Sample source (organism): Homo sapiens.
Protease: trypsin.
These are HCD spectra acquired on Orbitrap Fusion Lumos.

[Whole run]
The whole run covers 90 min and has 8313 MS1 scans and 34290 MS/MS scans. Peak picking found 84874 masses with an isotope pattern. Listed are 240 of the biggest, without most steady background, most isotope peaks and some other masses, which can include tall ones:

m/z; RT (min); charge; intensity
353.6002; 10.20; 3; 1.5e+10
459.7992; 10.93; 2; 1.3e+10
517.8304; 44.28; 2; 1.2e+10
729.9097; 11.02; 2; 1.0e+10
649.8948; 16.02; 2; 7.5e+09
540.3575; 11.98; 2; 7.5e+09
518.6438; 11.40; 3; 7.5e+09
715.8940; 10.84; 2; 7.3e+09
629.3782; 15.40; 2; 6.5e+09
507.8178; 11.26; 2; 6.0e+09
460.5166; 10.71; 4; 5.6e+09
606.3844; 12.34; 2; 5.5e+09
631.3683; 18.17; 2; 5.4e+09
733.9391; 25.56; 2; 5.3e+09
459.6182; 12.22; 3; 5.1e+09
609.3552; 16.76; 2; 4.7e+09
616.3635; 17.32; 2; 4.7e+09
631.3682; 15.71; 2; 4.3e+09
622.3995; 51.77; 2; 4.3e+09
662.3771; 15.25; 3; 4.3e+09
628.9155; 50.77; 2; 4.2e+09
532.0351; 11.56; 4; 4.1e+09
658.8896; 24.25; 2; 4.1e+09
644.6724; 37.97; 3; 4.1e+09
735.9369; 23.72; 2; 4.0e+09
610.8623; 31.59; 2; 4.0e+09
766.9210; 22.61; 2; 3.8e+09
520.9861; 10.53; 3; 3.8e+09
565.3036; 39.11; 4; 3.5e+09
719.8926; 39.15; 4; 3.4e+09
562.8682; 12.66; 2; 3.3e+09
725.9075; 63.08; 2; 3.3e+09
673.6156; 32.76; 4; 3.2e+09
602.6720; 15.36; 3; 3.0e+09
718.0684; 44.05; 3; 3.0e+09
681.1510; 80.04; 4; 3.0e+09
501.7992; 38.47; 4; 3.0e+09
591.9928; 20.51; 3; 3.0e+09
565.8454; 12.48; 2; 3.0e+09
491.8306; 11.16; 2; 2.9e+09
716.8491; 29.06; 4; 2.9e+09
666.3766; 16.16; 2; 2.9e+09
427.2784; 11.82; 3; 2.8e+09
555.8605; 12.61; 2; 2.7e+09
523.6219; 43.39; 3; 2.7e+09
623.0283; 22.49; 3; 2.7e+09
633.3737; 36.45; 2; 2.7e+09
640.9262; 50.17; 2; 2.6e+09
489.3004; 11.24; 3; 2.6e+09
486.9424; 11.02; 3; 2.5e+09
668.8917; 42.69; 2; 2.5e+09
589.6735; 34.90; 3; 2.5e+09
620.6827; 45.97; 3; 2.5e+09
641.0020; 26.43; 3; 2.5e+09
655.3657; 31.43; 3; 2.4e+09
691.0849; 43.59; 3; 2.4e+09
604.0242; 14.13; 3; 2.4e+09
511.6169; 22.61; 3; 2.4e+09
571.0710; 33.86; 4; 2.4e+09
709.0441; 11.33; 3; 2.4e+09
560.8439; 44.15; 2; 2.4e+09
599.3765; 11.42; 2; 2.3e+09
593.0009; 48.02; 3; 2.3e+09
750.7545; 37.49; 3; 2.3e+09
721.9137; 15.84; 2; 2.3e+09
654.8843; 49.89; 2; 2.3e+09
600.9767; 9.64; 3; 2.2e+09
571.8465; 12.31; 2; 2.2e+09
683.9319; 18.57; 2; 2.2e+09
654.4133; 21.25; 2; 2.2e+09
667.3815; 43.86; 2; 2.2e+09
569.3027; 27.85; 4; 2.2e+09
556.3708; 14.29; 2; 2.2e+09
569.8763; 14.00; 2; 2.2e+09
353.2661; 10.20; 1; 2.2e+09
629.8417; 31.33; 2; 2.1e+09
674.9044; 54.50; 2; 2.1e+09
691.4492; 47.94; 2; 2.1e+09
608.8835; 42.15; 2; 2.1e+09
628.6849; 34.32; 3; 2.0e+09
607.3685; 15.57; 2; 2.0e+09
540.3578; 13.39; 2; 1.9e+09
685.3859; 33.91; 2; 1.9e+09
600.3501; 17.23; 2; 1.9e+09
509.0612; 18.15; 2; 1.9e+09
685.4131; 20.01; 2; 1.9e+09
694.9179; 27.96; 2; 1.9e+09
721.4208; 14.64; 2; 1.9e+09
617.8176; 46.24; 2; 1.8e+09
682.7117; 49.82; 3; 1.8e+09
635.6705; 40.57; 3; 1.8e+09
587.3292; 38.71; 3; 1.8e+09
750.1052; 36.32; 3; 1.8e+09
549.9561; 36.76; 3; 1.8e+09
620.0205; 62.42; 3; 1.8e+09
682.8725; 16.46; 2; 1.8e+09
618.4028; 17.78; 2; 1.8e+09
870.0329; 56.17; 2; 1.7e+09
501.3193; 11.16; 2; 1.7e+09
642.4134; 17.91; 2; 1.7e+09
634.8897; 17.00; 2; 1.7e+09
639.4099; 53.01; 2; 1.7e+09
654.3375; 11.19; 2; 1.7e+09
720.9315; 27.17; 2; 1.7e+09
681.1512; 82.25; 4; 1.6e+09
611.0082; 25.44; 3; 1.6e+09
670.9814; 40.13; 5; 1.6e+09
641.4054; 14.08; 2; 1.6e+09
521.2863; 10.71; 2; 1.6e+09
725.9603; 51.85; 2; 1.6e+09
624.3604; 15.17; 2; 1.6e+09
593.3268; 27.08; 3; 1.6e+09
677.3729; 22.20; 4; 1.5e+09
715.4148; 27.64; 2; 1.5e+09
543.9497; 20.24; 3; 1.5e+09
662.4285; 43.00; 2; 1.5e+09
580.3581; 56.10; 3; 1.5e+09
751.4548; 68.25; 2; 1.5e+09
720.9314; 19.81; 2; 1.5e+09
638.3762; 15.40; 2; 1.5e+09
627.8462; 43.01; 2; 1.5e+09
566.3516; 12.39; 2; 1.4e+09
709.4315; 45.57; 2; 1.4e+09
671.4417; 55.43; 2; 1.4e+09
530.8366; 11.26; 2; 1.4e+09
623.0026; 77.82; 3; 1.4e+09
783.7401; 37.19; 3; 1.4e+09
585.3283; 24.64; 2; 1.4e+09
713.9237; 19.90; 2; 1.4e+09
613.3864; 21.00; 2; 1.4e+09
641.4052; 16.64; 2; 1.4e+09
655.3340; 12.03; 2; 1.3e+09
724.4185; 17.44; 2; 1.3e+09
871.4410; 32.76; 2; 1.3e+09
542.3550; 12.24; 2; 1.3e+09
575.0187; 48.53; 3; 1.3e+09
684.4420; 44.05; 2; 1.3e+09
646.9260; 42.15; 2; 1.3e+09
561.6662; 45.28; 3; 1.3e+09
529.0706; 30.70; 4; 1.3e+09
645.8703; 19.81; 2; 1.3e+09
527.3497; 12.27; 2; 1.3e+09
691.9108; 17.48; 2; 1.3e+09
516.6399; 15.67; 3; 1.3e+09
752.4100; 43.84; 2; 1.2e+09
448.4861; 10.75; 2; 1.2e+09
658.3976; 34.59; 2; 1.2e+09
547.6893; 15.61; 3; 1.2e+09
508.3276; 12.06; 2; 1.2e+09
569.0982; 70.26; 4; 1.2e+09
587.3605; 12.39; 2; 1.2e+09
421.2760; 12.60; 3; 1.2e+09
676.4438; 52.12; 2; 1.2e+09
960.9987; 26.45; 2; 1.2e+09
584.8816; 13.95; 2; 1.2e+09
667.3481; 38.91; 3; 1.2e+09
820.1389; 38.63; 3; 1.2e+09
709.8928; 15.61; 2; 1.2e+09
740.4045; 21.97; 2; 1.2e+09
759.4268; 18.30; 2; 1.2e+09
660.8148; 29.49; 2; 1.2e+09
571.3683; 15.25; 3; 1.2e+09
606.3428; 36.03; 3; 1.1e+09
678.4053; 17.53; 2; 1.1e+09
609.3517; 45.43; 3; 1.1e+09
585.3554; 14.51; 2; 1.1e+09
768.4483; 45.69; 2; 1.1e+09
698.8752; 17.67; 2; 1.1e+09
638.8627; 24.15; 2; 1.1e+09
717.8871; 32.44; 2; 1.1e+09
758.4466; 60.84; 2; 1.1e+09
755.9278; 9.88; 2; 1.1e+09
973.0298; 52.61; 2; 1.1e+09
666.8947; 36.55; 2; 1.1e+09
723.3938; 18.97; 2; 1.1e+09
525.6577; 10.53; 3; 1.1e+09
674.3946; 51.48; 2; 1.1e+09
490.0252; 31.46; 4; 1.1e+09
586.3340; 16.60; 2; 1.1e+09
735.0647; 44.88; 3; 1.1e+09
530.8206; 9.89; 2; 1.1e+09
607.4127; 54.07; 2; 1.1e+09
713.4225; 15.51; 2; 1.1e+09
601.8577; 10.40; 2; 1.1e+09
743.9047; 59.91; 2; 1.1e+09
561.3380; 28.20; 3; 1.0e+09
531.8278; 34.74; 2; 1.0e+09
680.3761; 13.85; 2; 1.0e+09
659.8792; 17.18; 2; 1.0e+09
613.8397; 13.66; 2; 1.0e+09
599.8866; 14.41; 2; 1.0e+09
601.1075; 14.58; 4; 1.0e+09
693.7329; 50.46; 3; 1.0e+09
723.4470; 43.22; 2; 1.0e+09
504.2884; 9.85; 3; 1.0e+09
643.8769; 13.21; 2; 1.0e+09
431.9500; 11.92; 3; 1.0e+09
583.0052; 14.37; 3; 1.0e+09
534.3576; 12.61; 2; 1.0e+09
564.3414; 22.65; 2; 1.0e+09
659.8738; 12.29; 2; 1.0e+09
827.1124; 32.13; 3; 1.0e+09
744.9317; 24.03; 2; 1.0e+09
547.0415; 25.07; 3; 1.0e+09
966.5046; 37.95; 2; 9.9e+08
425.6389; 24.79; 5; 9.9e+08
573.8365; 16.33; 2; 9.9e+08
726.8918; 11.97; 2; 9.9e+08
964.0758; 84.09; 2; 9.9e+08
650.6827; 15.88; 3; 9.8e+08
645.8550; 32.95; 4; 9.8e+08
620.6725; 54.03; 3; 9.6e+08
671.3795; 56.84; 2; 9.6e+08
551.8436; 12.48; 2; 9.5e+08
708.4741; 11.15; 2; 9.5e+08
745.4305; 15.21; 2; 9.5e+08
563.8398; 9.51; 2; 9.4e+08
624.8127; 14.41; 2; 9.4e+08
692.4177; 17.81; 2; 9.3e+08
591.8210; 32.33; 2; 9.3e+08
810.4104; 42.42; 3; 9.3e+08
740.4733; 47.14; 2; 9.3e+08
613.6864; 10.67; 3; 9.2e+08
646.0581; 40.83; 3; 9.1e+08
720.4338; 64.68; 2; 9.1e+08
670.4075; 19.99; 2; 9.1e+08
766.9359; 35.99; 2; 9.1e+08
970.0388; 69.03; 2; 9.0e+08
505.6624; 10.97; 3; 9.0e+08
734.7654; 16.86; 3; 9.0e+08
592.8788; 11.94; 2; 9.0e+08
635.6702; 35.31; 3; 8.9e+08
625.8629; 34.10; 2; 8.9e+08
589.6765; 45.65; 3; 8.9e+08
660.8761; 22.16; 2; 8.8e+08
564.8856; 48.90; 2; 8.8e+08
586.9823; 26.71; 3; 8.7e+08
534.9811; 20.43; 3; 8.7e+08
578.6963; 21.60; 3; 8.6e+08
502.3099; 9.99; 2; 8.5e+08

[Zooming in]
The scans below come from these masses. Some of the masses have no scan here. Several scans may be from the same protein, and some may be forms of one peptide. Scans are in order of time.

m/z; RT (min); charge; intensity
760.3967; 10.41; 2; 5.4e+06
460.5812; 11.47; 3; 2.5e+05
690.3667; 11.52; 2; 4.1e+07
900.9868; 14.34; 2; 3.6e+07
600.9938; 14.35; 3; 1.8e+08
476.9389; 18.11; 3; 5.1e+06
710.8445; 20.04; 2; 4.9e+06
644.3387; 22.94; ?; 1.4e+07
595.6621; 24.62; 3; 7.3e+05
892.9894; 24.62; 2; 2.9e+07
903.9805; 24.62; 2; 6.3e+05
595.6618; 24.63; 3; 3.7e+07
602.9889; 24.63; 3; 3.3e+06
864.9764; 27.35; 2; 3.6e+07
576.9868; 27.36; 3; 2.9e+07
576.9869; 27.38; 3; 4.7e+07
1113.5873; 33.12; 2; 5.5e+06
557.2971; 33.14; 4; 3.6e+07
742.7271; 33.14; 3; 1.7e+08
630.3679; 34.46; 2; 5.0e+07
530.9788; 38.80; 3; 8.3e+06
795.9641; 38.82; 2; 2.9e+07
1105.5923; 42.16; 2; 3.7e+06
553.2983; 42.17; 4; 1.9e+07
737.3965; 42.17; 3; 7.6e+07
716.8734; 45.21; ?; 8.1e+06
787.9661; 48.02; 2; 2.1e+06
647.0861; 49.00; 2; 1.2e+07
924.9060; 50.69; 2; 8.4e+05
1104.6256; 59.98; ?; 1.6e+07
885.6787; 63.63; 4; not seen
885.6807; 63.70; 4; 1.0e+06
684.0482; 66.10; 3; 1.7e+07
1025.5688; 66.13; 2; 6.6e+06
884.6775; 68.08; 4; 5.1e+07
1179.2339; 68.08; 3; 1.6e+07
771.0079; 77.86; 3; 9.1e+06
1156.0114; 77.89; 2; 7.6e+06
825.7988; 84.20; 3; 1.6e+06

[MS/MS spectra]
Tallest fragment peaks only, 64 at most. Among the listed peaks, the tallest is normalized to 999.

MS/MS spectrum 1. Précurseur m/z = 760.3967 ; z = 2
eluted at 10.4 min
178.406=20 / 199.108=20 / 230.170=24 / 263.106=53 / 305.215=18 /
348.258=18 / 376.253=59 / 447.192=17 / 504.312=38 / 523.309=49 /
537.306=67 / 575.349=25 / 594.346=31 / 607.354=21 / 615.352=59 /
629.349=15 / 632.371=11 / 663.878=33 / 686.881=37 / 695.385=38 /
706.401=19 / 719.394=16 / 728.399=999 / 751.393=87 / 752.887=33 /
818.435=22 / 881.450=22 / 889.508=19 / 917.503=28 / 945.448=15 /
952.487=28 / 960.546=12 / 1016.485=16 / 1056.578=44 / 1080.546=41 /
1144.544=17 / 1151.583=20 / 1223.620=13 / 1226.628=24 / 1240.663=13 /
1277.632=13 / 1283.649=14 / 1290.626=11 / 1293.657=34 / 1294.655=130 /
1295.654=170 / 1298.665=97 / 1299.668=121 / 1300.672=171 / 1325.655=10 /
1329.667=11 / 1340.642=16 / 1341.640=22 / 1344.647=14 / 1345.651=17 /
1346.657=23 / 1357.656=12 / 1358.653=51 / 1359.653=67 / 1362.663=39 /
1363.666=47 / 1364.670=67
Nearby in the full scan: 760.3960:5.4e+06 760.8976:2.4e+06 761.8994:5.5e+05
Explained peaks: prec-CH4SO²⁺ at 728.40; prec-H2O²⁺ at 751.39; b8²⁺ at 537.31; b1 at 376.25; y2 at 263.11; b8-NH3 at 1056.58; y11-CH4SO at 1080.55; y7-CH4SO at 695.39; b2 at 504.31; y10-CH4SO at 952.49; b7 at 917.50; b3 at 575.35; b6 at 818.44; y9-CH4SO at 881.45; y2-CH4SO at 199.11; a7 at 889.51; a1 at 348.26; intact tag at 305.22; y11 at 1144.54; y4 at 447.19; y10 at 1016.49; b10²⁺ at 629.35; y9 at 945.45; b10-NH3 at 1240.66; b4 at 632.37
Candidate peptides:
* (+304.21)-AQAGEGVRPSPM(+15.99) (75%)
* (+304.21)-AQAGEGVRPSP(+15.99)M (20%)

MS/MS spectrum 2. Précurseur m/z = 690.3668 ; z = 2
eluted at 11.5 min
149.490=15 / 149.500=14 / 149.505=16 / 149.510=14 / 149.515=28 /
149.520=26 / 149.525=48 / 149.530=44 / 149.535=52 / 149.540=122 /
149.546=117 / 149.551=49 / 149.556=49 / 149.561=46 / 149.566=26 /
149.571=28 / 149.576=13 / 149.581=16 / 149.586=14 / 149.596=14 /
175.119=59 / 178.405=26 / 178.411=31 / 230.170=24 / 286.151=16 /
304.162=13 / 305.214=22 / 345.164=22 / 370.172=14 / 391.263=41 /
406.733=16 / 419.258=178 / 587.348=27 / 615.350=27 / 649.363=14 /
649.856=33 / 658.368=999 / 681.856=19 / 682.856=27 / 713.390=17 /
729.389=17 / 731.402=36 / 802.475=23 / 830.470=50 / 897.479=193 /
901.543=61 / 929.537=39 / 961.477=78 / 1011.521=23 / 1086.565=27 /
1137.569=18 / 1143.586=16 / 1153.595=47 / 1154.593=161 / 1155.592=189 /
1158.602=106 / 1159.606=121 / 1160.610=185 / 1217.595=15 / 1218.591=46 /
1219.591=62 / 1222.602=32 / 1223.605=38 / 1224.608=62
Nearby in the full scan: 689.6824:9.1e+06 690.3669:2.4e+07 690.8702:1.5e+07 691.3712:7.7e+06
Explained peaks: prec-CH4SO²⁺ at 658.37; y9-CH4SO at 897.48; b1 at 419.26; y9 at 961.48; a7 at 901.54; y1 at 175.12; b6 at 830.47; a1 at 391.26; b7 at 929.54; b5 at 731.40; b3 at 587.35; a6 at 802.48; intact tag at 305.21; prec-NH3²⁺ at 681.86; y7-CH4SO at 729.39; b5-H2O at 713.39; y2-H2O at 286.15; y2 at 304.16
Candidate peptides:
* (+304.21)-NPAGSVVM(+15.99)ER (90%)

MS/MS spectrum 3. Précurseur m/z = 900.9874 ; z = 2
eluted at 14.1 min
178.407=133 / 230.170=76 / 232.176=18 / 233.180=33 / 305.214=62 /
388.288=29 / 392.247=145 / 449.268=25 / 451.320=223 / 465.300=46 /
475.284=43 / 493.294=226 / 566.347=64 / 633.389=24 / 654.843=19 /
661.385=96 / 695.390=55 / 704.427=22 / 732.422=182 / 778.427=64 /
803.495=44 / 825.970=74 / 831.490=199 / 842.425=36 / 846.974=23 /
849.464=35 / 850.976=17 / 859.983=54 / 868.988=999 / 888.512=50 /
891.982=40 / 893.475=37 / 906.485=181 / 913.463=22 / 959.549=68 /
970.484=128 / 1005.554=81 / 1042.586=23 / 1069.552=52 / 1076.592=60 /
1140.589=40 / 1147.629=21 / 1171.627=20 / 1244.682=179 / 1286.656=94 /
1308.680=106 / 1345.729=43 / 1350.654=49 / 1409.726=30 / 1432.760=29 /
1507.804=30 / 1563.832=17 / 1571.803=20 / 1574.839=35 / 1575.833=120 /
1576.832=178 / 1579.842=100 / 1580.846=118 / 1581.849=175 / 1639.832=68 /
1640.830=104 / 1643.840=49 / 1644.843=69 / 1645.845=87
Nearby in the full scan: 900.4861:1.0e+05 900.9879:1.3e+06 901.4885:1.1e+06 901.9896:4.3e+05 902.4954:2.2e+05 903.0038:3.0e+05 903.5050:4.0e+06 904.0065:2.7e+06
Explained peaks: prec-CH4SO²⁺ at 868.99; b2 at 493.29; y1 at 451.32; b6 at 831.49; b5 at 732.42; y6-CH4SO at 906.49; y10-CH4SO at 1244.68; b1 at 392.25; y6 at 970.48; y10 at 1308.68; b4 at 661.39; b11-CH4SO at 1286.66; y7-CH4SO at 1005.55; b8 at 959.55; y4-CH4SO at 778.43; y2 at 566.35; intact tag at 305.21; y8-CH4SO at 1076.59; y3 at 695.39; y7 at 1069.55; b7 at 888.51; b11 at 1350.65; a2 at 465.30; a6 at 803.50; y11-CH4SO at 1345.73; b2-H2O at 475.28; y8 at 1140.59; prec-H2O²⁺ at 891.98; y4 at 842.43; y5-CH4SO at 849.46; y11 at 1409.73; a4 at 633.39; b9-CH4SO at 1042.59; a5 at 704.43; y5 at 913.46; y9-CH4SO at 1147.63; b10-CH4SO at 1171.63; y10²⁺ at 654.84
Candidate peptides:
* (+304.21)-STPAAVGAM(+15.99)EDK(+304.21) (99%)

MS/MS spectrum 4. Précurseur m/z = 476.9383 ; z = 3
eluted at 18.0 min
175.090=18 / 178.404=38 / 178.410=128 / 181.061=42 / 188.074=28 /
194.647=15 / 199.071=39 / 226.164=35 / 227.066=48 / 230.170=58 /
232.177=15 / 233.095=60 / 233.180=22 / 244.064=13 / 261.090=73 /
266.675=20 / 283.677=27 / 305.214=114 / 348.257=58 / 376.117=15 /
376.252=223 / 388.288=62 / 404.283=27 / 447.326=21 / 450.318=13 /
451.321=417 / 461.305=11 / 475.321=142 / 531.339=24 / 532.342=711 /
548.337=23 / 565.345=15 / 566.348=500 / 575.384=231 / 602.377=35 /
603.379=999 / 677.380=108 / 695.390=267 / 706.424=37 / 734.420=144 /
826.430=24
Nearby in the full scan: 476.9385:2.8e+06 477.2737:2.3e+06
Relative to scan 3, this peptide measures about 372.17 Da lighter. Recurring here: scan 3's y1, y2 and y3.
Explained peaks: b4 at 603.38; b3 at 532.34; y2 at 566.35; y1 at 451.32; y3 at 695.39; a4 at 575.38; b1 at 376.25; b5 at 734.42; b2 at 475.32; intact tag at 305.21; y3-H2O at 677.38; int ME at 261.09; int ME-CO at 233.10; a1 at 348.26; a5 at 706.42; y1²⁺ at 226.16; y2²⁺ at 283.68; y4 at 826.43; y2-H2O at 548.34; a2 at 447.33; int MED at 376.12
Candidate peptides:
* (+304.21)-AVGAMEDK(+304.21) (99%)

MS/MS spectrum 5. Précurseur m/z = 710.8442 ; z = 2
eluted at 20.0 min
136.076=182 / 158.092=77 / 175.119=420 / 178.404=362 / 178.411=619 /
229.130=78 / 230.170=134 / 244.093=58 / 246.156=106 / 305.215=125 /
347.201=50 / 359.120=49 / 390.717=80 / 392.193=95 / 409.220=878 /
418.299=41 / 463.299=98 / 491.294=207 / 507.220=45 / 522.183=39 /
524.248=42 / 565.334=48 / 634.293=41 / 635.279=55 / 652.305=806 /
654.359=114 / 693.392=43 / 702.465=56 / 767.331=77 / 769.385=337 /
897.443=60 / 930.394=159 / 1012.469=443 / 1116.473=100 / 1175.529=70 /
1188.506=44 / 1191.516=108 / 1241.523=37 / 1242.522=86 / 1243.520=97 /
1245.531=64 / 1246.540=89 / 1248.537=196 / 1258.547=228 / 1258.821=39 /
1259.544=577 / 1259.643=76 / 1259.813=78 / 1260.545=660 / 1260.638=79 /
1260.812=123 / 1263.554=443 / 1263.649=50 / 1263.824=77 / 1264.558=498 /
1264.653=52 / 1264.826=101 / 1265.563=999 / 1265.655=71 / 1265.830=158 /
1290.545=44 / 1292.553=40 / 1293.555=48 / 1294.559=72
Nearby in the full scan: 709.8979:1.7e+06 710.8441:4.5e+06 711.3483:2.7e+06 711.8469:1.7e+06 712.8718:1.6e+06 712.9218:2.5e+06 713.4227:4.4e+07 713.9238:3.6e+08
Explained peaks: y3 at 409.22; y5 at 652.31; b5 at 1012.47; y1 at 175.12; b3 at 769.39; b1 at 491.29; imm(Y) at 136.08; y7 at 930.39; intact tag at 305.22; b2 at 654.36; y2 at 246.16; a1 at 463.30; y3-NH3 at 392.19; y2-NH3 at 229.13; y1-NH3 at 158.09; y6 at 767.33; b6 at 1175.53; b4 at 897.44; y5-NH3 at 635.28; int DQD at 359.12; y4-NH3 at 507.22; y4 at 524.25; y5-H2O at 634.29; int YDQD at 522.18
Candidate peptides:
* (+304.21)-WYDQDYAR (99%)

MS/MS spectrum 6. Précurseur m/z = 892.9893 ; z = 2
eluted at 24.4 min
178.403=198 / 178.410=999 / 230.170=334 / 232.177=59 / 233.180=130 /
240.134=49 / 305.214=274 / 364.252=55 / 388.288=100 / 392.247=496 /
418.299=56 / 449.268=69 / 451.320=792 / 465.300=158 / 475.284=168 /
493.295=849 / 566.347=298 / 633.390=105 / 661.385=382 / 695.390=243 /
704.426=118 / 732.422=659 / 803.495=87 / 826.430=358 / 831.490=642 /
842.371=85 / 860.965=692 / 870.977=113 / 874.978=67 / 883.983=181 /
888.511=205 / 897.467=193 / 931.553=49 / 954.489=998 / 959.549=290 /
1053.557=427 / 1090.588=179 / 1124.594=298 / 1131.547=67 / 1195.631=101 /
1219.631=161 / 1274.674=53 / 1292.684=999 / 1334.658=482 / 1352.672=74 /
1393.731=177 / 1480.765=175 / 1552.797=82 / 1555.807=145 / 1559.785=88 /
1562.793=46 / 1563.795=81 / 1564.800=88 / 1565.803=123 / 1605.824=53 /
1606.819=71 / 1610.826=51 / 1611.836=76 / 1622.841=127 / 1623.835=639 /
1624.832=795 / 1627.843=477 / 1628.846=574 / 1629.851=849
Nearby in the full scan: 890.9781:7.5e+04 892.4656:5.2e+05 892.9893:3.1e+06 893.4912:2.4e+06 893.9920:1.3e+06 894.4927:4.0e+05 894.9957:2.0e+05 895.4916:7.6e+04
Relative to scan 3, this peptide measures about 16.00 Da lighter. Shared peaks include scan 3's b4, b5, b6, b7, b8, y1, y2 and y3. Moved by the same mass: scan 3's b11 to 1334.66, y4 to 826.43, y5 to 897.47, y6 to 954.49, y7 to 1053.56.
Explained peaks: y10 at 1292.68; y6 at 954.49; b2 at 493.30; y1 at 451.32; b5 at 732.42; b6 at 831.49; b1 at 392.25; b11 at 1334.66; y7 at 1053.56; b4 at 661.39; y4 at 826.43; y2 at 566.35; y8 at 1124.59; b8 at 959.55; intact tag at 305.21; y3 at 695.39; b7 at 888.51; y5 at 897.47; prec-H2O²⁺ at 883.98; b9 at 1090.59; y11 at 1393.73; b2-H2O at 475.28; b10 at 1219.63; a2 at 465.30; a5 at 704.43; a4 at 633.39; y9 at 1195.63; a6 at 803.50; a1 at 364.25; y10-H2O at 1274.67; int PAA at 240.13; a8 at 931.55
Candidate peptides:
* (+304.21)-STPAAVGAMEDK(+304.21) (99%)

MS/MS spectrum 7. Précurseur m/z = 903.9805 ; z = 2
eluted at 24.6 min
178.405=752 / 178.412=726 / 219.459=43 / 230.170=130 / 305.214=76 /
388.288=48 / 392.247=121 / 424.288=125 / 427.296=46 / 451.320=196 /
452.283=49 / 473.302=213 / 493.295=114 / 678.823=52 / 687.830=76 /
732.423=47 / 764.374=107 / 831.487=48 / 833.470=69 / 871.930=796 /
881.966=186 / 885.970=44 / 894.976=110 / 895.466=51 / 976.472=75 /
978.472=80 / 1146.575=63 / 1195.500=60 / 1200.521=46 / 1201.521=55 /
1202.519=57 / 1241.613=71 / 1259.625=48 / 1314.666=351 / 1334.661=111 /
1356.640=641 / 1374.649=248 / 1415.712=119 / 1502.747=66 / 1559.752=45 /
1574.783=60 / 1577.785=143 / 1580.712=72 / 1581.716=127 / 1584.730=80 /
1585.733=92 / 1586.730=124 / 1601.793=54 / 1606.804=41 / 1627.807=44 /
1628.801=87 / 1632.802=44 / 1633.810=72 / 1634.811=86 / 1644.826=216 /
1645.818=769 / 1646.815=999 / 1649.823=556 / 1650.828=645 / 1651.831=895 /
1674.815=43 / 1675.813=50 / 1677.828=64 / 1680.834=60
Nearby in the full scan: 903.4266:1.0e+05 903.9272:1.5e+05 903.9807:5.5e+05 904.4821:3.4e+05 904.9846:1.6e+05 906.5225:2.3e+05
Against scan 6, this peptide measures about 21.98 Da heavier. The peaks in common include scan 6's b1, b2, b5, b6 and y1. Moved by the same mass: scan 6's b10 to 1241.61, b11 to 1356.64, y6 to 976.47, y8 to 1146.58, y10 to 1314.67.
Explained peaks: b11 at 1356.64; y10 at 1314.67; y1 at 451.32; b1 at 392.25; y11 at 1415.71; b2 at 493.30; prec-H2O²⁺ at 894.98; intact tag at 305.21; y6 at 976.47; b10 at 1241.61; y8 at 1146.58; prec-NH3²⁺ at 895.47; b6 at 831.49; b5 at 732.42
Candidate peptides:
* (+304.21)-STPAAVGAMEDK(+304.21) + a sodium ion in place of a proton (+21.982 Da) (site open) (90%)

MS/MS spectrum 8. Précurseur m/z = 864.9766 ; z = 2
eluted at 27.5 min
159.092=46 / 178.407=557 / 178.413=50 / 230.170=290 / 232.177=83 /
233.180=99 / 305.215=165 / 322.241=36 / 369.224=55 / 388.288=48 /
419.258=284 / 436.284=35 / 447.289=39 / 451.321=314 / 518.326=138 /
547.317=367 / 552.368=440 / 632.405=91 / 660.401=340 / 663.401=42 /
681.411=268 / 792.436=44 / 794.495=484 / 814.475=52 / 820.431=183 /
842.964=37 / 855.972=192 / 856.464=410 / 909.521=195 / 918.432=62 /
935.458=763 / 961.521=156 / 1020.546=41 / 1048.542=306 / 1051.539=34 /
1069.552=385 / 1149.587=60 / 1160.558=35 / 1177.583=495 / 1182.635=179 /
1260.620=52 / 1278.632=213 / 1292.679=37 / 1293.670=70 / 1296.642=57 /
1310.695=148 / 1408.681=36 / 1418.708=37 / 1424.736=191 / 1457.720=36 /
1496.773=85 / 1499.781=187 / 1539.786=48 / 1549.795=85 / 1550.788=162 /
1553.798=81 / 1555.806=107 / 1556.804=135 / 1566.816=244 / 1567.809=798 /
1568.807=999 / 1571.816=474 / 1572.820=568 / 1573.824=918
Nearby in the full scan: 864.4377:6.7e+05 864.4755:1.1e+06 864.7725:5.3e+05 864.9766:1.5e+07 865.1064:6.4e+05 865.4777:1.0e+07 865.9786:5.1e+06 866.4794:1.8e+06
Explained peaks: b5 at 935.46; b7 at 1177.58; y4 at 794.50; y2 at 552.37; prec-NH3²⁺ at 856.46; y6 at 1069.55; b2 at 547.32; b3 at 660.40; y1 at 451.32; b6 at 1048.54; b1 at 419.26; y3 at 681.41; b8 at 1278.63; y5 at 909.52; prec-H2O²⁺ at 855.97; b4 at 820.43; y7 at 1182.64; intact tag at 305.22; y8 at 1310.70; a3 at 632.41; y8-NH3 at 1293.67; b5-NH3 at 918.43; a7 at 1149.59; b8-H2O at 1260.62; a4 at 792.44; y3-H2O at 663.40; a6 at 1020.55; y8-H2O at 1292.68; b7-NH3 at 1160.56; y6-H2O at 1051.54
Candidate peptides:
* (+304.21)-NQLC(+57.02)DLETK(+304.21) (99%)
Apparently also in the isolation window: (+304.21)-AAAPQAWAGPM(+15.99)EEPPQAQAPPR [z=3] - y3 at 369.22; b2 at 447.29; b3 at 518.33; b6 at 814.48; y9 at 961.52

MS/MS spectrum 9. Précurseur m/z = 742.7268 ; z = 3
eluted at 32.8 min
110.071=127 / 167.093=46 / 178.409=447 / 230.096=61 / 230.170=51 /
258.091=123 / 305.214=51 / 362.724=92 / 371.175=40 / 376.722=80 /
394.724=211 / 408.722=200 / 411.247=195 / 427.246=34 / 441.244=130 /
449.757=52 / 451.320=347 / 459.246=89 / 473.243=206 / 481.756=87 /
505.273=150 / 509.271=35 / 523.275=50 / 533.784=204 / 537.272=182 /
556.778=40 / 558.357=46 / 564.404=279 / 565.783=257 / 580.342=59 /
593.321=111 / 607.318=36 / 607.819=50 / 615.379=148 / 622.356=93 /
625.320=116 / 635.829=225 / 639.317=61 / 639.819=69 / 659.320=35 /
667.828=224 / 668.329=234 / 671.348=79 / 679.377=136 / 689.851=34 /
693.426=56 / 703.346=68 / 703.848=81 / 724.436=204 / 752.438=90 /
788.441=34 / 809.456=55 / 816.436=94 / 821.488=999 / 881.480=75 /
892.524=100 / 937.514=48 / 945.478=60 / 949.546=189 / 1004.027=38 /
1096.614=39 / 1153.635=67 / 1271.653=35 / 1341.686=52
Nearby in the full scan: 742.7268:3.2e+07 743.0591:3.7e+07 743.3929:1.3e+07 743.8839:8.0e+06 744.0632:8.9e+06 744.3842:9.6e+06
Explained peaks: y4 at 821.49; y1 at 451.32; y2 at 564.40; b8²⁺ at 565.78; b10²⁺ M+1 at 668.33; b10²⁺ at 667.83; b6²⁺ at 473.24; y3 at 724.44; b5²⁺ at 408.72; y4²⁺ at 411.25; y6 at 949.55; b7²⁺ at 537.27; b4-CH4SO at 615.38; b4 at 679.38; imm(H) at 110.07; int PC(+57.02) at 258.09; y5 at 892.52; b5 at 816.44; b3 at 622.36; y3²⁺ at 362.72; b5-CH4SO at 752.44; b11²⁺ M+1 at 703.85; b6-CH4SO at 881.48; b9²⁺ M+1 at 639.82; b11²⁺ at 703.35; y8 at 1153.64; b9²⁺ at 639.32; int PC(+57.02)-CO at 230.10; b6 at 945.48; b11-CH4SO at 1341.69; intact tag at 305.21; b3-CH4SO at 558.36; int PC(+57.02)L at 371.18; b8-H2O²⁺ at 556.78; y7 at 1096.61; b10-NH3²⁺ at 659.32; b2 at 509.27; a5 at 788.44
Candidate peptides:
* (+304.21)-M(+15.99)GLGHEQGFGAPC(+57.02)LK(+304.21) (99%)

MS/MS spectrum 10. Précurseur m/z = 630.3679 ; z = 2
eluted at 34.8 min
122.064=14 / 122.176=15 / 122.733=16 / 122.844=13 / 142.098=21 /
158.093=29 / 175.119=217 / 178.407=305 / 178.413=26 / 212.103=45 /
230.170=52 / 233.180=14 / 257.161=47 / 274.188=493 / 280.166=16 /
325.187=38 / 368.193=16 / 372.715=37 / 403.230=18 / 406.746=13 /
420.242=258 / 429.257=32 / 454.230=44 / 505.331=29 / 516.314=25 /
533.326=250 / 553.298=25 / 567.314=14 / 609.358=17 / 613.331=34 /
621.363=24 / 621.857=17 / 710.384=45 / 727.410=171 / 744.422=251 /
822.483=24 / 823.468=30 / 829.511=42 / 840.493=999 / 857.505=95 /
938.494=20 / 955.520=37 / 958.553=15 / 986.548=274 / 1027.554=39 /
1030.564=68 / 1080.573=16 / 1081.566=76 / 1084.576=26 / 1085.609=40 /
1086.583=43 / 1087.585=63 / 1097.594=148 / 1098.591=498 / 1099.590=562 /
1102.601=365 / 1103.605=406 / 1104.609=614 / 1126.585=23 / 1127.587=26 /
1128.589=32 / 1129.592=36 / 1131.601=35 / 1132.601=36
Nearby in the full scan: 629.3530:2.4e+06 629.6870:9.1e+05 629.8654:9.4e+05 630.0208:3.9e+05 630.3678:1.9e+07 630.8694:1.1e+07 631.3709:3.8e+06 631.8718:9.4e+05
Explained peaks: y7 at 840.49; y2 at 274.19; b6 at 986.55; b1 at 420.24; b4 at 744.42; b2 at 533.33; y1 at 175.12; y6 at 727.41; b5 at 857.51; y2-NH3 at 257.16; y6-NH3 at 710.38; int PN at 212.10; int PNIE at 454.23; a5 at 829.51; b7 at 1085.61; int LPN at 325.19; y5-NH3 at 613.33; y7-NH3 at 823.47; y1-NH3 at 158.09; a2 at 505.33; y4 at 516.31; int PNIEV at 553.30; y7-H2O at 822.48; prec-H2O²⁺ at 621.36; y3 at 403.23; prec-NH3²⁺ at 621.86; a6 at 958.55
Candidate peptides:
* (+304.21)-DLPNIEVR (99%)

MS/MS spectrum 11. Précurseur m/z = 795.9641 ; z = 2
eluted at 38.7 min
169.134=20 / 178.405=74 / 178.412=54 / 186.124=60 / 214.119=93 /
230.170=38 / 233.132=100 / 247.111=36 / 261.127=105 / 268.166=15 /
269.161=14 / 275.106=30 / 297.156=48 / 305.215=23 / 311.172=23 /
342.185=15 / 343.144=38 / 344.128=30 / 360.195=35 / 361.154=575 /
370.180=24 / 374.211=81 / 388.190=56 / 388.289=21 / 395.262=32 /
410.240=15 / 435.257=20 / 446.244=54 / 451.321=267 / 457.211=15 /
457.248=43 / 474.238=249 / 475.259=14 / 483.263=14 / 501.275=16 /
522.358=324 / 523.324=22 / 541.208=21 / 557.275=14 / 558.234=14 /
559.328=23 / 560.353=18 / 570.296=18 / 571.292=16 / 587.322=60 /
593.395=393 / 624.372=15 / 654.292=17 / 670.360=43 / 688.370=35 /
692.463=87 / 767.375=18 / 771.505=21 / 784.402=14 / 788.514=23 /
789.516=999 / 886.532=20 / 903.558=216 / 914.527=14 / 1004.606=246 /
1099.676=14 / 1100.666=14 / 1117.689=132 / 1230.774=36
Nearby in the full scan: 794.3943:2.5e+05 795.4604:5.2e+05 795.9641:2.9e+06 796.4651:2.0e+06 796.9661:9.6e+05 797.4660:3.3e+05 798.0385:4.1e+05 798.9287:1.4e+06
Explained peaks: y5 at 789.52; b3 at 361.15; y3 at 593.40; y2 at 522.36; y1 at 451.32; b4 at 474.24; y7 at 1004.61; y6 at 903.56; y8 at 1117.69; int M(+15.99)I at 261.13; int M(+15.99)I-CO at 233.13; b2 at 214.12; y4 at 692.46; int M(+15.99)IL at 374.21; a2 at 186.12; b5 at 587.32; a4 at 446.24; b3-CH4SO at 297.16; b6-H2O at 670.36; b3-H2O at 343.14; int VM(+15.99) at 247.11; y9 at 1230.77; b6 at 688.37; int VM(+15.99)I at 360.20; b3-NH3 at 344.13; a5 at 559.33; intact tag at 305.22; int NPV at 311.17; b5-CH4SO at 523.32; y6-NH3 at 886.53; b5-NH3 at 570.30; b6-CH4SO at 624.37; b4-CH4SO at 410.24; int PVA at 268.17; b4-NH3 at 457.21; y8-NH3 at 1100.67; int M(+15.99)ILT at 475.26; y8-H2O at 1099.68; b7-H2O at 784.40
Candidate peptides:
* NVM(+15.99)ILTNPVAAK(+304.21) (99%)

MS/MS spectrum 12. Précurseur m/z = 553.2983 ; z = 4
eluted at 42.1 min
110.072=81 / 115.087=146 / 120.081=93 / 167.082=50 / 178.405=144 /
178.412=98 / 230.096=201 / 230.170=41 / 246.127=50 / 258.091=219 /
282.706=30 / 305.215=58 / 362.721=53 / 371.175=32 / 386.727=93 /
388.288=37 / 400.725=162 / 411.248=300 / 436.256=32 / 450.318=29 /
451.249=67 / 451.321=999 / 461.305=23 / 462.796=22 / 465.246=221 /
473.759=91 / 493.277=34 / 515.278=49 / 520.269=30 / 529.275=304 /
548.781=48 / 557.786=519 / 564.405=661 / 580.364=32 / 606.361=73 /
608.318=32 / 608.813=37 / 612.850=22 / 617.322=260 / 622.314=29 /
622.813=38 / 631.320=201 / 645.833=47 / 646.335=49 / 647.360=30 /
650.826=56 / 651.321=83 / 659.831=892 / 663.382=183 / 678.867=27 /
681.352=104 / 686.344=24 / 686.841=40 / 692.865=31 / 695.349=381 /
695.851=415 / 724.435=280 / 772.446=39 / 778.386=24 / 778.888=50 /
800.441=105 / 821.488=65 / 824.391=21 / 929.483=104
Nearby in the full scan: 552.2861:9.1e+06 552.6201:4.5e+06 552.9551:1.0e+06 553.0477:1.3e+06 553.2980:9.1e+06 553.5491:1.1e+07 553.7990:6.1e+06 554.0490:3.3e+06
Against scan 9, this peptide measures about 15.99 Da lighter. The peaks in common include that scan's y1, y2, y3, y3²⁺, y4 and y4²⁺. Shifted by that mass, divided by the ion's charge: scan 9's b2 to 493.28, b3 to 606.36, b4 to 663.38, b5 to 800.44, b5²⁺ to 400.73.
Explained peaks: y1 at 451.32; b10²⁺ at 659.83; y2 at 564.41; b8²⁺ at 557.79; b11²⁺ M+1 at 695.85; b11²⁺ at 695.35; b7²⁺ at 529.28; y4²⁺ at 411.25; y3 at 724.44; b6²⁺ at 465.25; int PC(+57.02) at 258.09; int PC(+57.02)-CO at 230.10; b9²⁺ at 631.32; b4 at 663.38; b5²⁺ at 400.73; b5 at 800.44; b6 at 929.48; imm(F) at 120.08; b10-NH3²⁺ at 651.32; imm(H) at 110.07; b3 at 606.36; y4 at 821.49; intact tag at 305.22; b10-H2O²⁺ at 650.83; y3²⁺ at 362.72; b8-H2O²⁺ at 548.78; b11-NH3²⁺ at 686.84; a5 at 772.45; b9-NH3²⁺ at 622.81; b2 at 493.28; int PC(+57.02)L at 371.18; b1 at 436.26; y2²⁺ at 282.71; b7-H2O²⁺ at 520.27; b9-H2O²⁺ at 622.31; b11-H2O²⁺ at 686.34
Candidate peptides:
* (+304.21)-MGLGHEQGFGAPC(+57.02)LK(+304.21) (99%)

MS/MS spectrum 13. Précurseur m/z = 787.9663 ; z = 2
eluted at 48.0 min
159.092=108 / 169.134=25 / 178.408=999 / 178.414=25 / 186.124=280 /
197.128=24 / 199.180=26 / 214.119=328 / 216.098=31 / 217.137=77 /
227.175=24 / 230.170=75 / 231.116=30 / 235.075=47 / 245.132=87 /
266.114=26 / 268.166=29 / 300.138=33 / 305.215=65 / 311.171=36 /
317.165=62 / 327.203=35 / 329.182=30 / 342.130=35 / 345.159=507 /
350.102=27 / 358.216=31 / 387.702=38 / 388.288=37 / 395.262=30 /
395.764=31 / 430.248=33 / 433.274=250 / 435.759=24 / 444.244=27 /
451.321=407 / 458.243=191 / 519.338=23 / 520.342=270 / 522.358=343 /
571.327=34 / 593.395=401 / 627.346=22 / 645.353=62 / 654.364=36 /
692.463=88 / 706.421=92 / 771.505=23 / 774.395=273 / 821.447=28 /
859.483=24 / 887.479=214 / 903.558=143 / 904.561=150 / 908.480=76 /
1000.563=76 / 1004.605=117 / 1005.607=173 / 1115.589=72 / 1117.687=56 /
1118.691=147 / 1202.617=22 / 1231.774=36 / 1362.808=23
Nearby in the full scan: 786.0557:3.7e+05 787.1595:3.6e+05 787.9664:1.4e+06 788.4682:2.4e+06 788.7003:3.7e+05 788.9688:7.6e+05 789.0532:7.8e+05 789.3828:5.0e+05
Against scan 11, this peptide measures about 16.00 Da lighter. The peaks in common include that scan's b2, y1, y2, y3, y4, y6, y7 and y8. Moved by the same mass: that scan's b3 to 345.16, b4 to 458.24, b5 to 571.33.
Explained peaks: b3 at 345.16; y1 at 451.32; y3 at 593.40; y2 at 522.36; b2 at 214.12; a2 at 186.12; b4 at 458.24; y6 M+1 at 904.56; y6 at 903.56; y7 at 1004.61; y4 at 692.46; int MI at 245.13; int MI-CO at 217.14; intact tag at 305.22; a3 at 317.17; y8 at 1117.69; int NPV at 311.17; b6-H2O at 654.36; b5 at 571.33; a4 at 430.25; int MIL at 358.22; int TN at 216.10; int VM at 231.12; int LTN at 329.18; int PVA at 268.17; int IL-CO at 199.18; int PV-CO at 169.13; int IL at 227.18; int PV at 197.13
Candidate peptides:
* NVMILTNPVAAK(+304.21) (99%)

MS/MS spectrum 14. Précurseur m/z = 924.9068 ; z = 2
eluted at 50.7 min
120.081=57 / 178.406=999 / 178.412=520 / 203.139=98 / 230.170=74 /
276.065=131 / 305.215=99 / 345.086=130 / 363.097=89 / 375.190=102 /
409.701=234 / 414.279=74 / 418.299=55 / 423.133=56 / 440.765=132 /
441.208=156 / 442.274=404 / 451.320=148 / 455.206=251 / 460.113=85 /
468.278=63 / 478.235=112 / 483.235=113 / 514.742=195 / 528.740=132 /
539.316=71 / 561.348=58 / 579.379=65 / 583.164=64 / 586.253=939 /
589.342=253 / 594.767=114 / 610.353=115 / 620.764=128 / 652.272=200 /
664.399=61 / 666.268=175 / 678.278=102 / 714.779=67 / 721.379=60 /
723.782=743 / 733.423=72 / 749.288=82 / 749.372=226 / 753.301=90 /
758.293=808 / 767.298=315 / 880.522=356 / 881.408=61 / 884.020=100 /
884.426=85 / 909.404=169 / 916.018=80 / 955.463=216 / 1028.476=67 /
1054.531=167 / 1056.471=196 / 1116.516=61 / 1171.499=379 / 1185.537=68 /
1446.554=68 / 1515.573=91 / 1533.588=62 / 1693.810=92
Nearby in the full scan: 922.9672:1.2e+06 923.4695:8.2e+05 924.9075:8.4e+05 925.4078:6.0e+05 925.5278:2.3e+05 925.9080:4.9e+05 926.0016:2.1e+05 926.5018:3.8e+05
Explained peaks: b6²⁺ at 586.25; b9-H2O²⁺ at 758.29; b8²⁺ at 723.78; b1 at 442.27; b6 at 1171.50; b9²⁺ at 767.30; b2 at 589.34; b3 at 749.37; b5 at 1056.47; b7²⁺ at 666.27; b4 at 909.40; int DC(+57.02) at 276.07; int C(+57.02)DS-H2O at 345.09; intact tag at 305.22; y2 at 203.14; b9-H2O at 1515.57; int C(+57.02)DS at 363.10; a1 at 414.28; b8 at 1446.55; a5 at 1028.48; b8-H2O²⁺ at 714.78; int C(+57.02)C(+57.02)FD at 583.16; b9 at 1533.59; a4 at 881.41; a3 at 721.38; a2 at 561.35; imm(F) at 120.08; int C(+57.02)FD at 423.13
Candidate peptides:
* (+304.21)-HFC(+57.02)C(+57.02)FDC(+57.02)DSILA (99%)

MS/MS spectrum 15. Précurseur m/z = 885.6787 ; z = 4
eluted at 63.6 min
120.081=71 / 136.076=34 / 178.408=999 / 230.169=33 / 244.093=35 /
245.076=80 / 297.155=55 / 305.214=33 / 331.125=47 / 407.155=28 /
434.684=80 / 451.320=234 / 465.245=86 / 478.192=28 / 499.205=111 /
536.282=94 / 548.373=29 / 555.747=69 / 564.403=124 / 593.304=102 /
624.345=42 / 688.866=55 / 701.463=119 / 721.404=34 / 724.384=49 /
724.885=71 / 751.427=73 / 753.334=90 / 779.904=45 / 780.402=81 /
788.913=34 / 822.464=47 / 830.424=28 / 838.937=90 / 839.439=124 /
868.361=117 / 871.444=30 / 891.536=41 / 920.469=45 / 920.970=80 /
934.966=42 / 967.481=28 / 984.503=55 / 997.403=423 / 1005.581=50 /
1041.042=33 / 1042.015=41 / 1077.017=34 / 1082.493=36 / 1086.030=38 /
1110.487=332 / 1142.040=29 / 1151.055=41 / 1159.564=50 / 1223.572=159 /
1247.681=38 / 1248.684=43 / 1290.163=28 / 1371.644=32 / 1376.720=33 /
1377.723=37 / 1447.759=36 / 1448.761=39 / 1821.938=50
Explained peaks: b6 at 997.40; b7 at 1110.49; y1 at 451.32; b8 at 1223.57; y2 at 564.40; y11²⁺ M+1 at 839.44; y3 at 701.46; b5 at 868.36; b3 at 593.30; b2 at 536.28; y11²⁺ at 838.94; b4 at 753.33; b1 at 465.25; y10-NH3²⁺ M+1 at 780.40; int DE at 245.08; y12²⁺ M+1 at 920.97; imm(F) at 120.08; y9²⁺ M+1 at 724.89; y8²⁺ at 688.87; y5 at 1005.58; y9²⁺ at 724.38; int SNE at 331.13; y10-NH3²⁺ at 779.90; y12²⁺ at 920.47; y7 M+1 at 1248.68; y7²⁺ at 624.35; y4 at 891.54; y14²⁺ at 1042.02; y9 M+1 at 1448.76; y7 at 1247.68; y8 M+1 at 1377.72; a7 at 1082.49; y9 at 1447.76; int NE at 244.09; y15-NH3²⁺ at 1077.02; imm(Y) at 136.08; intact tag at 305.21; y8 at 1376.72; int FSNE at 478.19; int NEY at 407.16; y11-NH3²⁺ at 830.42
Candidate peptides:
* (+304.21)-C(+57.02)AGC(+57.02)DELIFSNEYTQAENQNW(+3.99)HLK(+304.21) (90%)

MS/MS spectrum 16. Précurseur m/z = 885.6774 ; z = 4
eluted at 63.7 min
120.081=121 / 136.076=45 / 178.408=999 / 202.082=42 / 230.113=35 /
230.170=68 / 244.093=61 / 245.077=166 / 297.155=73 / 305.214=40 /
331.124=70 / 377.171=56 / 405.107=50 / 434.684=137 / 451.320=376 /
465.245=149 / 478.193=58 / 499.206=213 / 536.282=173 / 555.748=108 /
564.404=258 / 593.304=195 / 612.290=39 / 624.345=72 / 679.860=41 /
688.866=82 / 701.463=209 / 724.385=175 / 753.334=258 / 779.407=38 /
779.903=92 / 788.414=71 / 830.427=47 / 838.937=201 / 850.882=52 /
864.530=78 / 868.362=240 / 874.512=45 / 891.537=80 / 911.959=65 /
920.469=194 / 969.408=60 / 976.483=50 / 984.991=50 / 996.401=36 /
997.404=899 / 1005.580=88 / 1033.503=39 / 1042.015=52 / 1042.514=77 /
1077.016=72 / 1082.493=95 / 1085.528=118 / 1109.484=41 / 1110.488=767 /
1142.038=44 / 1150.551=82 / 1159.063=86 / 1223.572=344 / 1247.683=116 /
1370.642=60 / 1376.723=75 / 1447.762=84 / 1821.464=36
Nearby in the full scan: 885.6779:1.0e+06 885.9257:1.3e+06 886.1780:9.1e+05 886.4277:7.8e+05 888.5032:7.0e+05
The same precursor as scan 15 and at about the same time. Recurring here: scan 15's y7²⁺, y8, y8²⁺, y9, y9²⁺, y11²⁺, y12²⁺ and y14²⁺.
Explained peaks: b6 at 997.40; b7 at 1110.49; y1 at 451.32; b8 at 1223.57; y2 at 564.40; b4 at 753.33; b5 at 868.36; y3 at 701.46; y11²⁺ at 838.94; b3 at 593.30; y12²⁺ at 920.47; y9²⁺ at 724.39; b2 at 536.28; int DE at 245.08; b1 at 465.25; imm(F) at 120.08; y15²⁺ at 1085.53; y7 at 1247.68; a7 at 1082.49; y10-NH3²⁺ at 779.90; y5 at 1005.58; y16²⁺ at 1159.06; y9 at 1447.76; y8²⁺ at 688.87; y16-NH3²⁺ at 1150.55; y4 at 891.54; y14²⁺ M+1 at 1042.51; y8 at 1376.72; y7²⁺ at 624.35; y15-NH3²⁺ at 1077.02; y10²⁺ at 788.41; int SNE at 331.12; y12-NH3²⁺ at 911.96; int NE at 244.09; b9 at 1370.64; a6 at 969.41; int FSNE at 478.19; y14²⁺ at 1042.02; y13²⁺ at 984.99; y13-NH3²⁺ at 976.48; int C(+57.02)DE at 405.11; y11-NH3²⁺ at 830.43; y4-NH3 at 874.51; imm(Y) at 136.08; int SN at 202.08; y8-H2O²⁺ at 679.86; intact tag at 305.21; y14-NH3²⁺ at 1033.50; y10-H2O²⁺ at 779.41; int TQ at 230.11
Candidate peptides:
* (+304.21)-C(+57.02)AGC(+57.02)DELIFSNEYTQAENQNW(+3.99)HLK(+304.21) (90%)

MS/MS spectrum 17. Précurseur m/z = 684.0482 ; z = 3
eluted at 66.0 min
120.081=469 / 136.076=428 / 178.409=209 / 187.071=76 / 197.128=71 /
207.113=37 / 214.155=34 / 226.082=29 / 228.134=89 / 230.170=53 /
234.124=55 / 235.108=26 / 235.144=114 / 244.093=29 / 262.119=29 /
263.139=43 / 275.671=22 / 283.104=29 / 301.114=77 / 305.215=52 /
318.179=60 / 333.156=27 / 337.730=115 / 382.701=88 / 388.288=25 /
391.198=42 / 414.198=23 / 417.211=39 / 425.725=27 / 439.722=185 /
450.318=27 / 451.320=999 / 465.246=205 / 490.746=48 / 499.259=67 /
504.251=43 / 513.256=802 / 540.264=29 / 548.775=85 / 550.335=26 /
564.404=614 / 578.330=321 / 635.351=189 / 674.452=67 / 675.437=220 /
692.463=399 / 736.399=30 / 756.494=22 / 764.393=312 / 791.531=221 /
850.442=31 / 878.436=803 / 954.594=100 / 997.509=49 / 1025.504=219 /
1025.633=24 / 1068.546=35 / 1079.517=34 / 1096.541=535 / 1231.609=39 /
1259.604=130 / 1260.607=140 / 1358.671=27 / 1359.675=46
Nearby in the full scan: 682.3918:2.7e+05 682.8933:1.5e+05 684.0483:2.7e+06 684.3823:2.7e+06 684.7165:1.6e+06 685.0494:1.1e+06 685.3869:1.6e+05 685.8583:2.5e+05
Explained peaks: y1 at 451.32; b5 at 878.44; y2 at 564.40; b7 at 1096.54; imm(F) at 120.08; imm(Y) at 136.08; y3 at 692.46; b2 at 578.33; b4 at 764.39; y4 at 791.53; y3-NH3 at 675.44; b6 at 1025.50; b1 at 465.25; b3 at 635.35; b8 M+1 at 1260.61; b8 at 1259.60; int YV-CO at 235.14; y5 at 954.59; int VQ at 228.13; int GEN at 301.11; int GE at 187.07; y3-H2O at 674.45; int NF-CO at 234.12; intact tag at 305.22; a6 at 997.51; int YV at 263.14; int YVQ at 391.20; a8 at 1231.61; int AY-CO at 207.11; a7 at 1068.55; b7-NH3 at 1079.52; a5 at 850.44; a4 at 736.40; int EN-H2O at 226.08; int EN at 244.09; int GEN-H2O at 283.10; int NF at 262.12; int NFA at 333.16; b9 at 1358.67; a2 at 550.34; int AY at 235.11; y6 at 1025.63; int IGEN at 414.20
Candidate peptides:
* (+304.21)-C(+57.02)IGENFAYVQIK(+304.21) (99%)

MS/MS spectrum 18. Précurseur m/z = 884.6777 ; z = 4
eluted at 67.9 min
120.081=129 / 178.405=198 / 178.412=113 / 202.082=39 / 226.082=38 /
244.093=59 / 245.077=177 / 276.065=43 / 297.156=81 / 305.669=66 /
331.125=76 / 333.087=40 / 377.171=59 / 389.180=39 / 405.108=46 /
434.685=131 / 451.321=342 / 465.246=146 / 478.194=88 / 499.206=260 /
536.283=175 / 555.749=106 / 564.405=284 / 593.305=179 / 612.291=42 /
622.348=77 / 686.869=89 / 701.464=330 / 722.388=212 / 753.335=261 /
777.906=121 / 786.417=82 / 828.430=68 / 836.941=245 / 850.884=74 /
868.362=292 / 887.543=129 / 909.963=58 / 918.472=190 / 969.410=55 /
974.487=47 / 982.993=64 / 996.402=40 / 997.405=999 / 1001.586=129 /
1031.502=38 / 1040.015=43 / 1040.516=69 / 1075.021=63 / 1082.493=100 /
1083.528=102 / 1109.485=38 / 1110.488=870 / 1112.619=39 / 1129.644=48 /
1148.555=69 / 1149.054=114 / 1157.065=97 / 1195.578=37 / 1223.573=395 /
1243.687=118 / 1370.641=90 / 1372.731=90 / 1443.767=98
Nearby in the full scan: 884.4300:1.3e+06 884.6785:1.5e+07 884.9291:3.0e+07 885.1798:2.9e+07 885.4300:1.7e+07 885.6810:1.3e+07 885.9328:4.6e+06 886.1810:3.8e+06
Relative to scan 16, the neutral mass is about 4.00 Da lighter. Shared peaks include scan 16's b5, b6, b7, b8, b9, y1, y2 and y3. Moved by the same mass, divided by the ion's charge: scan 16's y4 to 887.54, y5 to 1001.59, y7 to 1243.69, y7²⁺ to 622.35, y8 to 1372.73.
Explained peaks: b6 at 997.41; b7 at 1110.49; b8 at 1223.57; y1 at 451.32; y3 at 701.46; b5 at 868.36; y2 at 564.41; b4 at 753.34; y11²⁺ at 836.94; y9²⁺ at 722.39; y12²⁺ at 918.47; b3 at 593.31; int DE at 245.08; b2 at 536.28; b1 at 465.25; imm(F) at 120.08; y4 at 887.54; y5 at 1001.59; y10-NH3²⁺ at 777.91; y7 at 1243.69; y16-NH3²⁺ M+1 at 1149.05; y15²⁺ at 1083.53; a7 at 1082.49; y9 at 1443.77; y16²⁺ at 1157.07; b9 at 1370.64; y8 at 1372.73; y8²⁺ at 686.87; int FSNE at 478.19; y10²⁺ at 786.42; y7²⁺ at 622.35; int SNE at 331.13; y16-NH3²⁺ at 1148.56; y14²⁺ M+1 at 1040.52; y11-NH3²⁺ at 828.43; y13²⁺ at 982.99; y15-NH3²⁺ at 1075.02; int NE at 244.09; y12-NH3²⁺ at 909.96; a6 at 969.41; y6 at 1129.64; y13-NH3²⁺ at 974.49; int C(+57.02)DE at 405.11; y14²⁺ at 1040.02; int C(+57.02)D at 276.07; int GC(+57.02)D at 333.09; int SN at 202.08; y6-NH3 at 1112.62; int NE-H2O at 226.08; y14-NH3²⁺ at 1031.50; a8 at 1195.58
Candidate peptides:
* (+304.21)-C(+57.02)AGC(+57.02)DELIFSNEYTQAENQNWHLK(+304.21) (99%)

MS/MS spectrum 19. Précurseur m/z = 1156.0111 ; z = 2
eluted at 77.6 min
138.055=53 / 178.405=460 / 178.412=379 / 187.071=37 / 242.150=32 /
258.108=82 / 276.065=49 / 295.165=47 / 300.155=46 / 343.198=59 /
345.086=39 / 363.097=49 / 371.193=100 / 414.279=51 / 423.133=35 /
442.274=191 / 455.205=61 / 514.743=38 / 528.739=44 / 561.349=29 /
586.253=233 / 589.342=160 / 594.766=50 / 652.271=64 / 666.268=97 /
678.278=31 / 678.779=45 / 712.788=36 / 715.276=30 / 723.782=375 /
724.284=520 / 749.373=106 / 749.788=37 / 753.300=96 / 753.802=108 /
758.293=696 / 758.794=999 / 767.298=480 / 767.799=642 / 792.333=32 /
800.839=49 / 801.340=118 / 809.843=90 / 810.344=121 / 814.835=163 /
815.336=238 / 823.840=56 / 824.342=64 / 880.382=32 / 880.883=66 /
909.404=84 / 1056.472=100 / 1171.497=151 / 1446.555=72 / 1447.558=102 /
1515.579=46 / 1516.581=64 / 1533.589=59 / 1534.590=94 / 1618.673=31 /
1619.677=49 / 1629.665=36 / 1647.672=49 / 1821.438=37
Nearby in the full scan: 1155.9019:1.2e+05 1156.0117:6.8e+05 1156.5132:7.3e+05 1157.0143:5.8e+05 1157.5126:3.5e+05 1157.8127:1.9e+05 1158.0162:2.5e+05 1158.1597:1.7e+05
Compared with scan 14, the neutral mass is about 462.21 Da heavier. Shared peaks include that scan's b3, b4, b5, b6, b8, b8²⁺, b9 and b9²⁺.
Explained peaks: b9-H2O²⁺ M+1 at 758.79; b9-H2O²⁺ at 758.29; b9²⁺ M+1 at 767.80; b8²⁺ M+1 at 724.28; b9²⁺ at 767.30; b8²⁺ at 723.78; b10-H2O²⁺ M+1 at 815.34; b1 at 442.27; b10-H2O²⁺ at 814.84; b2 at 589.34; b6 at 1171.50; b3 at 749.37; b8 M+1 at 1447.56; b5 at 1056.47; int LAGE at 371.19; b9 M+1 at 1534.59; b4 at 909.40; int AGE at 258.11; b8 at 1446.56; b11²⁺ M+1 at 880.88; b10²⁺ M+1 at 824.34; b9-H2O M+1 at 1516.58; b9 at 1533.59; b10²⁺ at 823.84; a1 at 414.28; int C(+57.02)DS at 363.10; y2 at 295.17; b9-H2O at 1515.58; int GEI at 300.16; int C(+57.02)DS-H2O at 345.09; int C(+57.02)FD at 423.13; b11²⁺ at 880.38; int LAG at 242.15; a2 at 561.35
Candidate peptides:
* (+304.21)-HFC(+57.02)C(+57.02)FDC(+57.02)DSILAGEIY (99%)

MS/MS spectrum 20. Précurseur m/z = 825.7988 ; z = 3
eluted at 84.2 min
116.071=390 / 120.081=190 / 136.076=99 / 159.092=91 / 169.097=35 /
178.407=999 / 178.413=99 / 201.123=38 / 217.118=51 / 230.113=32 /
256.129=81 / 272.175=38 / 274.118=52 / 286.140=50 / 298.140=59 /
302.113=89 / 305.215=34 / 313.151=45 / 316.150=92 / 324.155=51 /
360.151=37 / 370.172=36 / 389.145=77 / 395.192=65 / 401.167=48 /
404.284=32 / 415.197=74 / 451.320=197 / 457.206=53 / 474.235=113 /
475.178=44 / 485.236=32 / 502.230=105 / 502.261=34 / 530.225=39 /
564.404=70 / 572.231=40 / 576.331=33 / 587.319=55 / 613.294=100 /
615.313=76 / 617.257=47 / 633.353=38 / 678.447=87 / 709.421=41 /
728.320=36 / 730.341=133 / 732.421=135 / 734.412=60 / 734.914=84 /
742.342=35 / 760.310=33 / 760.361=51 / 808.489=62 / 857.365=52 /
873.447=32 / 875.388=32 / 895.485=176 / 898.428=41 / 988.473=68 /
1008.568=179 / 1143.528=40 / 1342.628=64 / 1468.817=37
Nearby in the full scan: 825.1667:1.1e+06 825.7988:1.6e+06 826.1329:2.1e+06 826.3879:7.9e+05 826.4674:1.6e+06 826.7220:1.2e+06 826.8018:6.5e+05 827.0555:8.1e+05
Explained peaks: y1 at 451.32; imm(F) at 120.08; b7 at 1008.57; b6 at 895.49; b5 at 732.42; imm(Y) at 136.08; y3 at 678.45; y10²⁺ M+1 at 734.91; y2 at 564.40; int PPEA at 395.19; y4-NH3 at 808.49; y10²⁺ at 734.41; int PEA at 298.14; int PPE at 324.16; b4 at 633.35; intact tag at 305.22; b3 at 576.33; b1 at 404.28
Candidate peptides:
* (+304.21)-VGDGVYLPPEAFTFNIK(+304.21) (99%)

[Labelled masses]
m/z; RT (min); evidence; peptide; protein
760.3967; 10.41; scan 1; (+304.21)-AQAGEGVRPSPM(+15.99) (site uncertain); PDXK
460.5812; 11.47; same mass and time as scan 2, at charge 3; (+304.21)-NPAGSVVM(+15.99)ER; PDXK
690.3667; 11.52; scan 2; (+304.21)-NPAGSVVM(+15.99)ER; PDXK
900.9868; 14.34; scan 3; (+304.21)-STPAAVGAM(+15.99)EDK(+304.21); TES
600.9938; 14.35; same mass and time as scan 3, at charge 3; (+304.21)-STPAAVGAM(+15.99)EDK(+304.21); TES
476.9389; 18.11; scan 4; (+304.21)-AVGAMEDK(+304.21); TES
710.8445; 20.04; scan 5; (+304.21)-WYDQDYAR; DNMT1
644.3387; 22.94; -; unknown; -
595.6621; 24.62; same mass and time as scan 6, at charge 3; (+304.21)-STPAAVGAMEDK(+304.21); TES
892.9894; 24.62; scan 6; (+304.21)-STPAAVGAMEDK(+304.21); TES
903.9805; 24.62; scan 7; (+304.21)-STPAAVGAMEDK(+304.21) + a sodium ion in place of a proton (+21.982 Da) (site open); TES
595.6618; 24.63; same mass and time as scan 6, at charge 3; (+304.21)-STPAAVGAMEDK(+304.21); TES
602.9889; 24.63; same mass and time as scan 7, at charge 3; (+304.21)-STPAAVGAMEDK(+304.21) with a sodium ion in place of a proton (+21.982 Da) (unlocalised); TES
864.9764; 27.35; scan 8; (+304.21)-NQLC(+57.02)DLETK(+304.21); DNMT1
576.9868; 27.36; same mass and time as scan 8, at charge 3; (+304.21)-NQLC(+57.02)DLETK(+304.21); DNMT1
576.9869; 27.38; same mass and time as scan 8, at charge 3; (+304.21)-NQLC(+57.02)DLETK(+304.21); DNMT1
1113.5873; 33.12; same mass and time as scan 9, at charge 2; (+304.21)-M(+15.99)GLGHEQGFGAPC(+57.02)LK(+304.21); TES
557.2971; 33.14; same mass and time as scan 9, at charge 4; (+304.21)-M(+15.99)GLGHEQGFGAPC(+57.02)LK(+304.21); TES
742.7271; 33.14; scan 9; (+304.21)-M(+15.99)GLGHEQGFGAPC(+57.02)LK(+304.21); TES
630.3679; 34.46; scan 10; (+304.21)-DLPNIEVR; DNMT1
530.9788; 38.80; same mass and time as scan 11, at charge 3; NVM(+15.99)ILTNPVAAK(+304.21); TES
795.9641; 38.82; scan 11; NVM(+15.99)ILTNPVAAK(+304.21); TES
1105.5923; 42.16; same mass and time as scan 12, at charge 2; (+304.21)-MGLGHEQGFGAPC(+57.02)LK(+304.21); TES
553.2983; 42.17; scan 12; (+304.21)-MGLGHEQGFGAPC(+57.02)LK(+304.21); TES
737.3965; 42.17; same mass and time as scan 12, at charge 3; (+304.21)-MGLGHEQGFGAPC(+57.02)LK(+304.21); TES
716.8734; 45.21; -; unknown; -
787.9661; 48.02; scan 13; NVMILTNPVAAK(+304.21); TES
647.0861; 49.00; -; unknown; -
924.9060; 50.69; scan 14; (+304.21)-HFC(+57.02)C(+57.02)FDC(+57.02)DSILA; TES
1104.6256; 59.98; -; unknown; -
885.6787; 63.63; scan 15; (+304.21)-C(+57.02)AGC(+57.02)DELIFSNEYTQAENQNW(+3.99)HLK(+304.21); TES
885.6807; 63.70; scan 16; (+304.21)-C(+57.02)AGC(+57.02)DELIFSNEYTQAENQNW(+3.99)HLK(+304.21); TES
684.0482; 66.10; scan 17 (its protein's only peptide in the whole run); (+304.21)-C(+57.02)IGENFAYVQIK(+304.21); CYP51A1 (rests on one peptide)
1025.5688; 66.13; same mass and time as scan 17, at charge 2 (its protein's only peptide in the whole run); (+304.21)-C(+57.02)IGENFAYVQIK(+304.21); CYP51A1 (rests on one peptide)
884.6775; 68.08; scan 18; (+304.21)-C(+57.02)AGC(+57.02)DELIFSNEYTQAENQNWHLK(+304.21); TES
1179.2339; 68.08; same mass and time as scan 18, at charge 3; (+304.21)-C(+57.02)AGC(+57.02)DELIFSNEYTQAENQNWHLK(+304.21); TES
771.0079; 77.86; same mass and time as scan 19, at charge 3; (+304.21)-HFC(+57.02)C(+57.02)FDC(+57.02)DSILAGEIY; TES
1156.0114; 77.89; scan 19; (+304.21)-HFC(+57.02)C(+57.02)FDC(+57.02)DSILAGEIY; TES
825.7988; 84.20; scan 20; (+304.21)-VGDGVYLPPEAFTFNIK(+304.21); DNMT1

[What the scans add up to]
- Scans 1 and 2: 2 peptides of Pyridoxal kinase (PDXK, O00764). These scans cover residues 209-218 and 276-287 of its 312 residues.
- Scans 3, 4, 6, 7, 9, 11, 12, 13, 14, 15, 16, 18 and 19: 7 peptides of Testin (TES, Q9UGI8). These scans cover residues 10-24, 90-101, 214-225 and 301-340 of its 421 residues.
- Scans 5, 8, 10 and 20: 4 peptides of DNA (cytosine-5)-methyltransferase 1 (DNMT1, P26358). These scans cover residues 59-67, 868-875, 935-951 and 1438-1445 of its 1616 residues.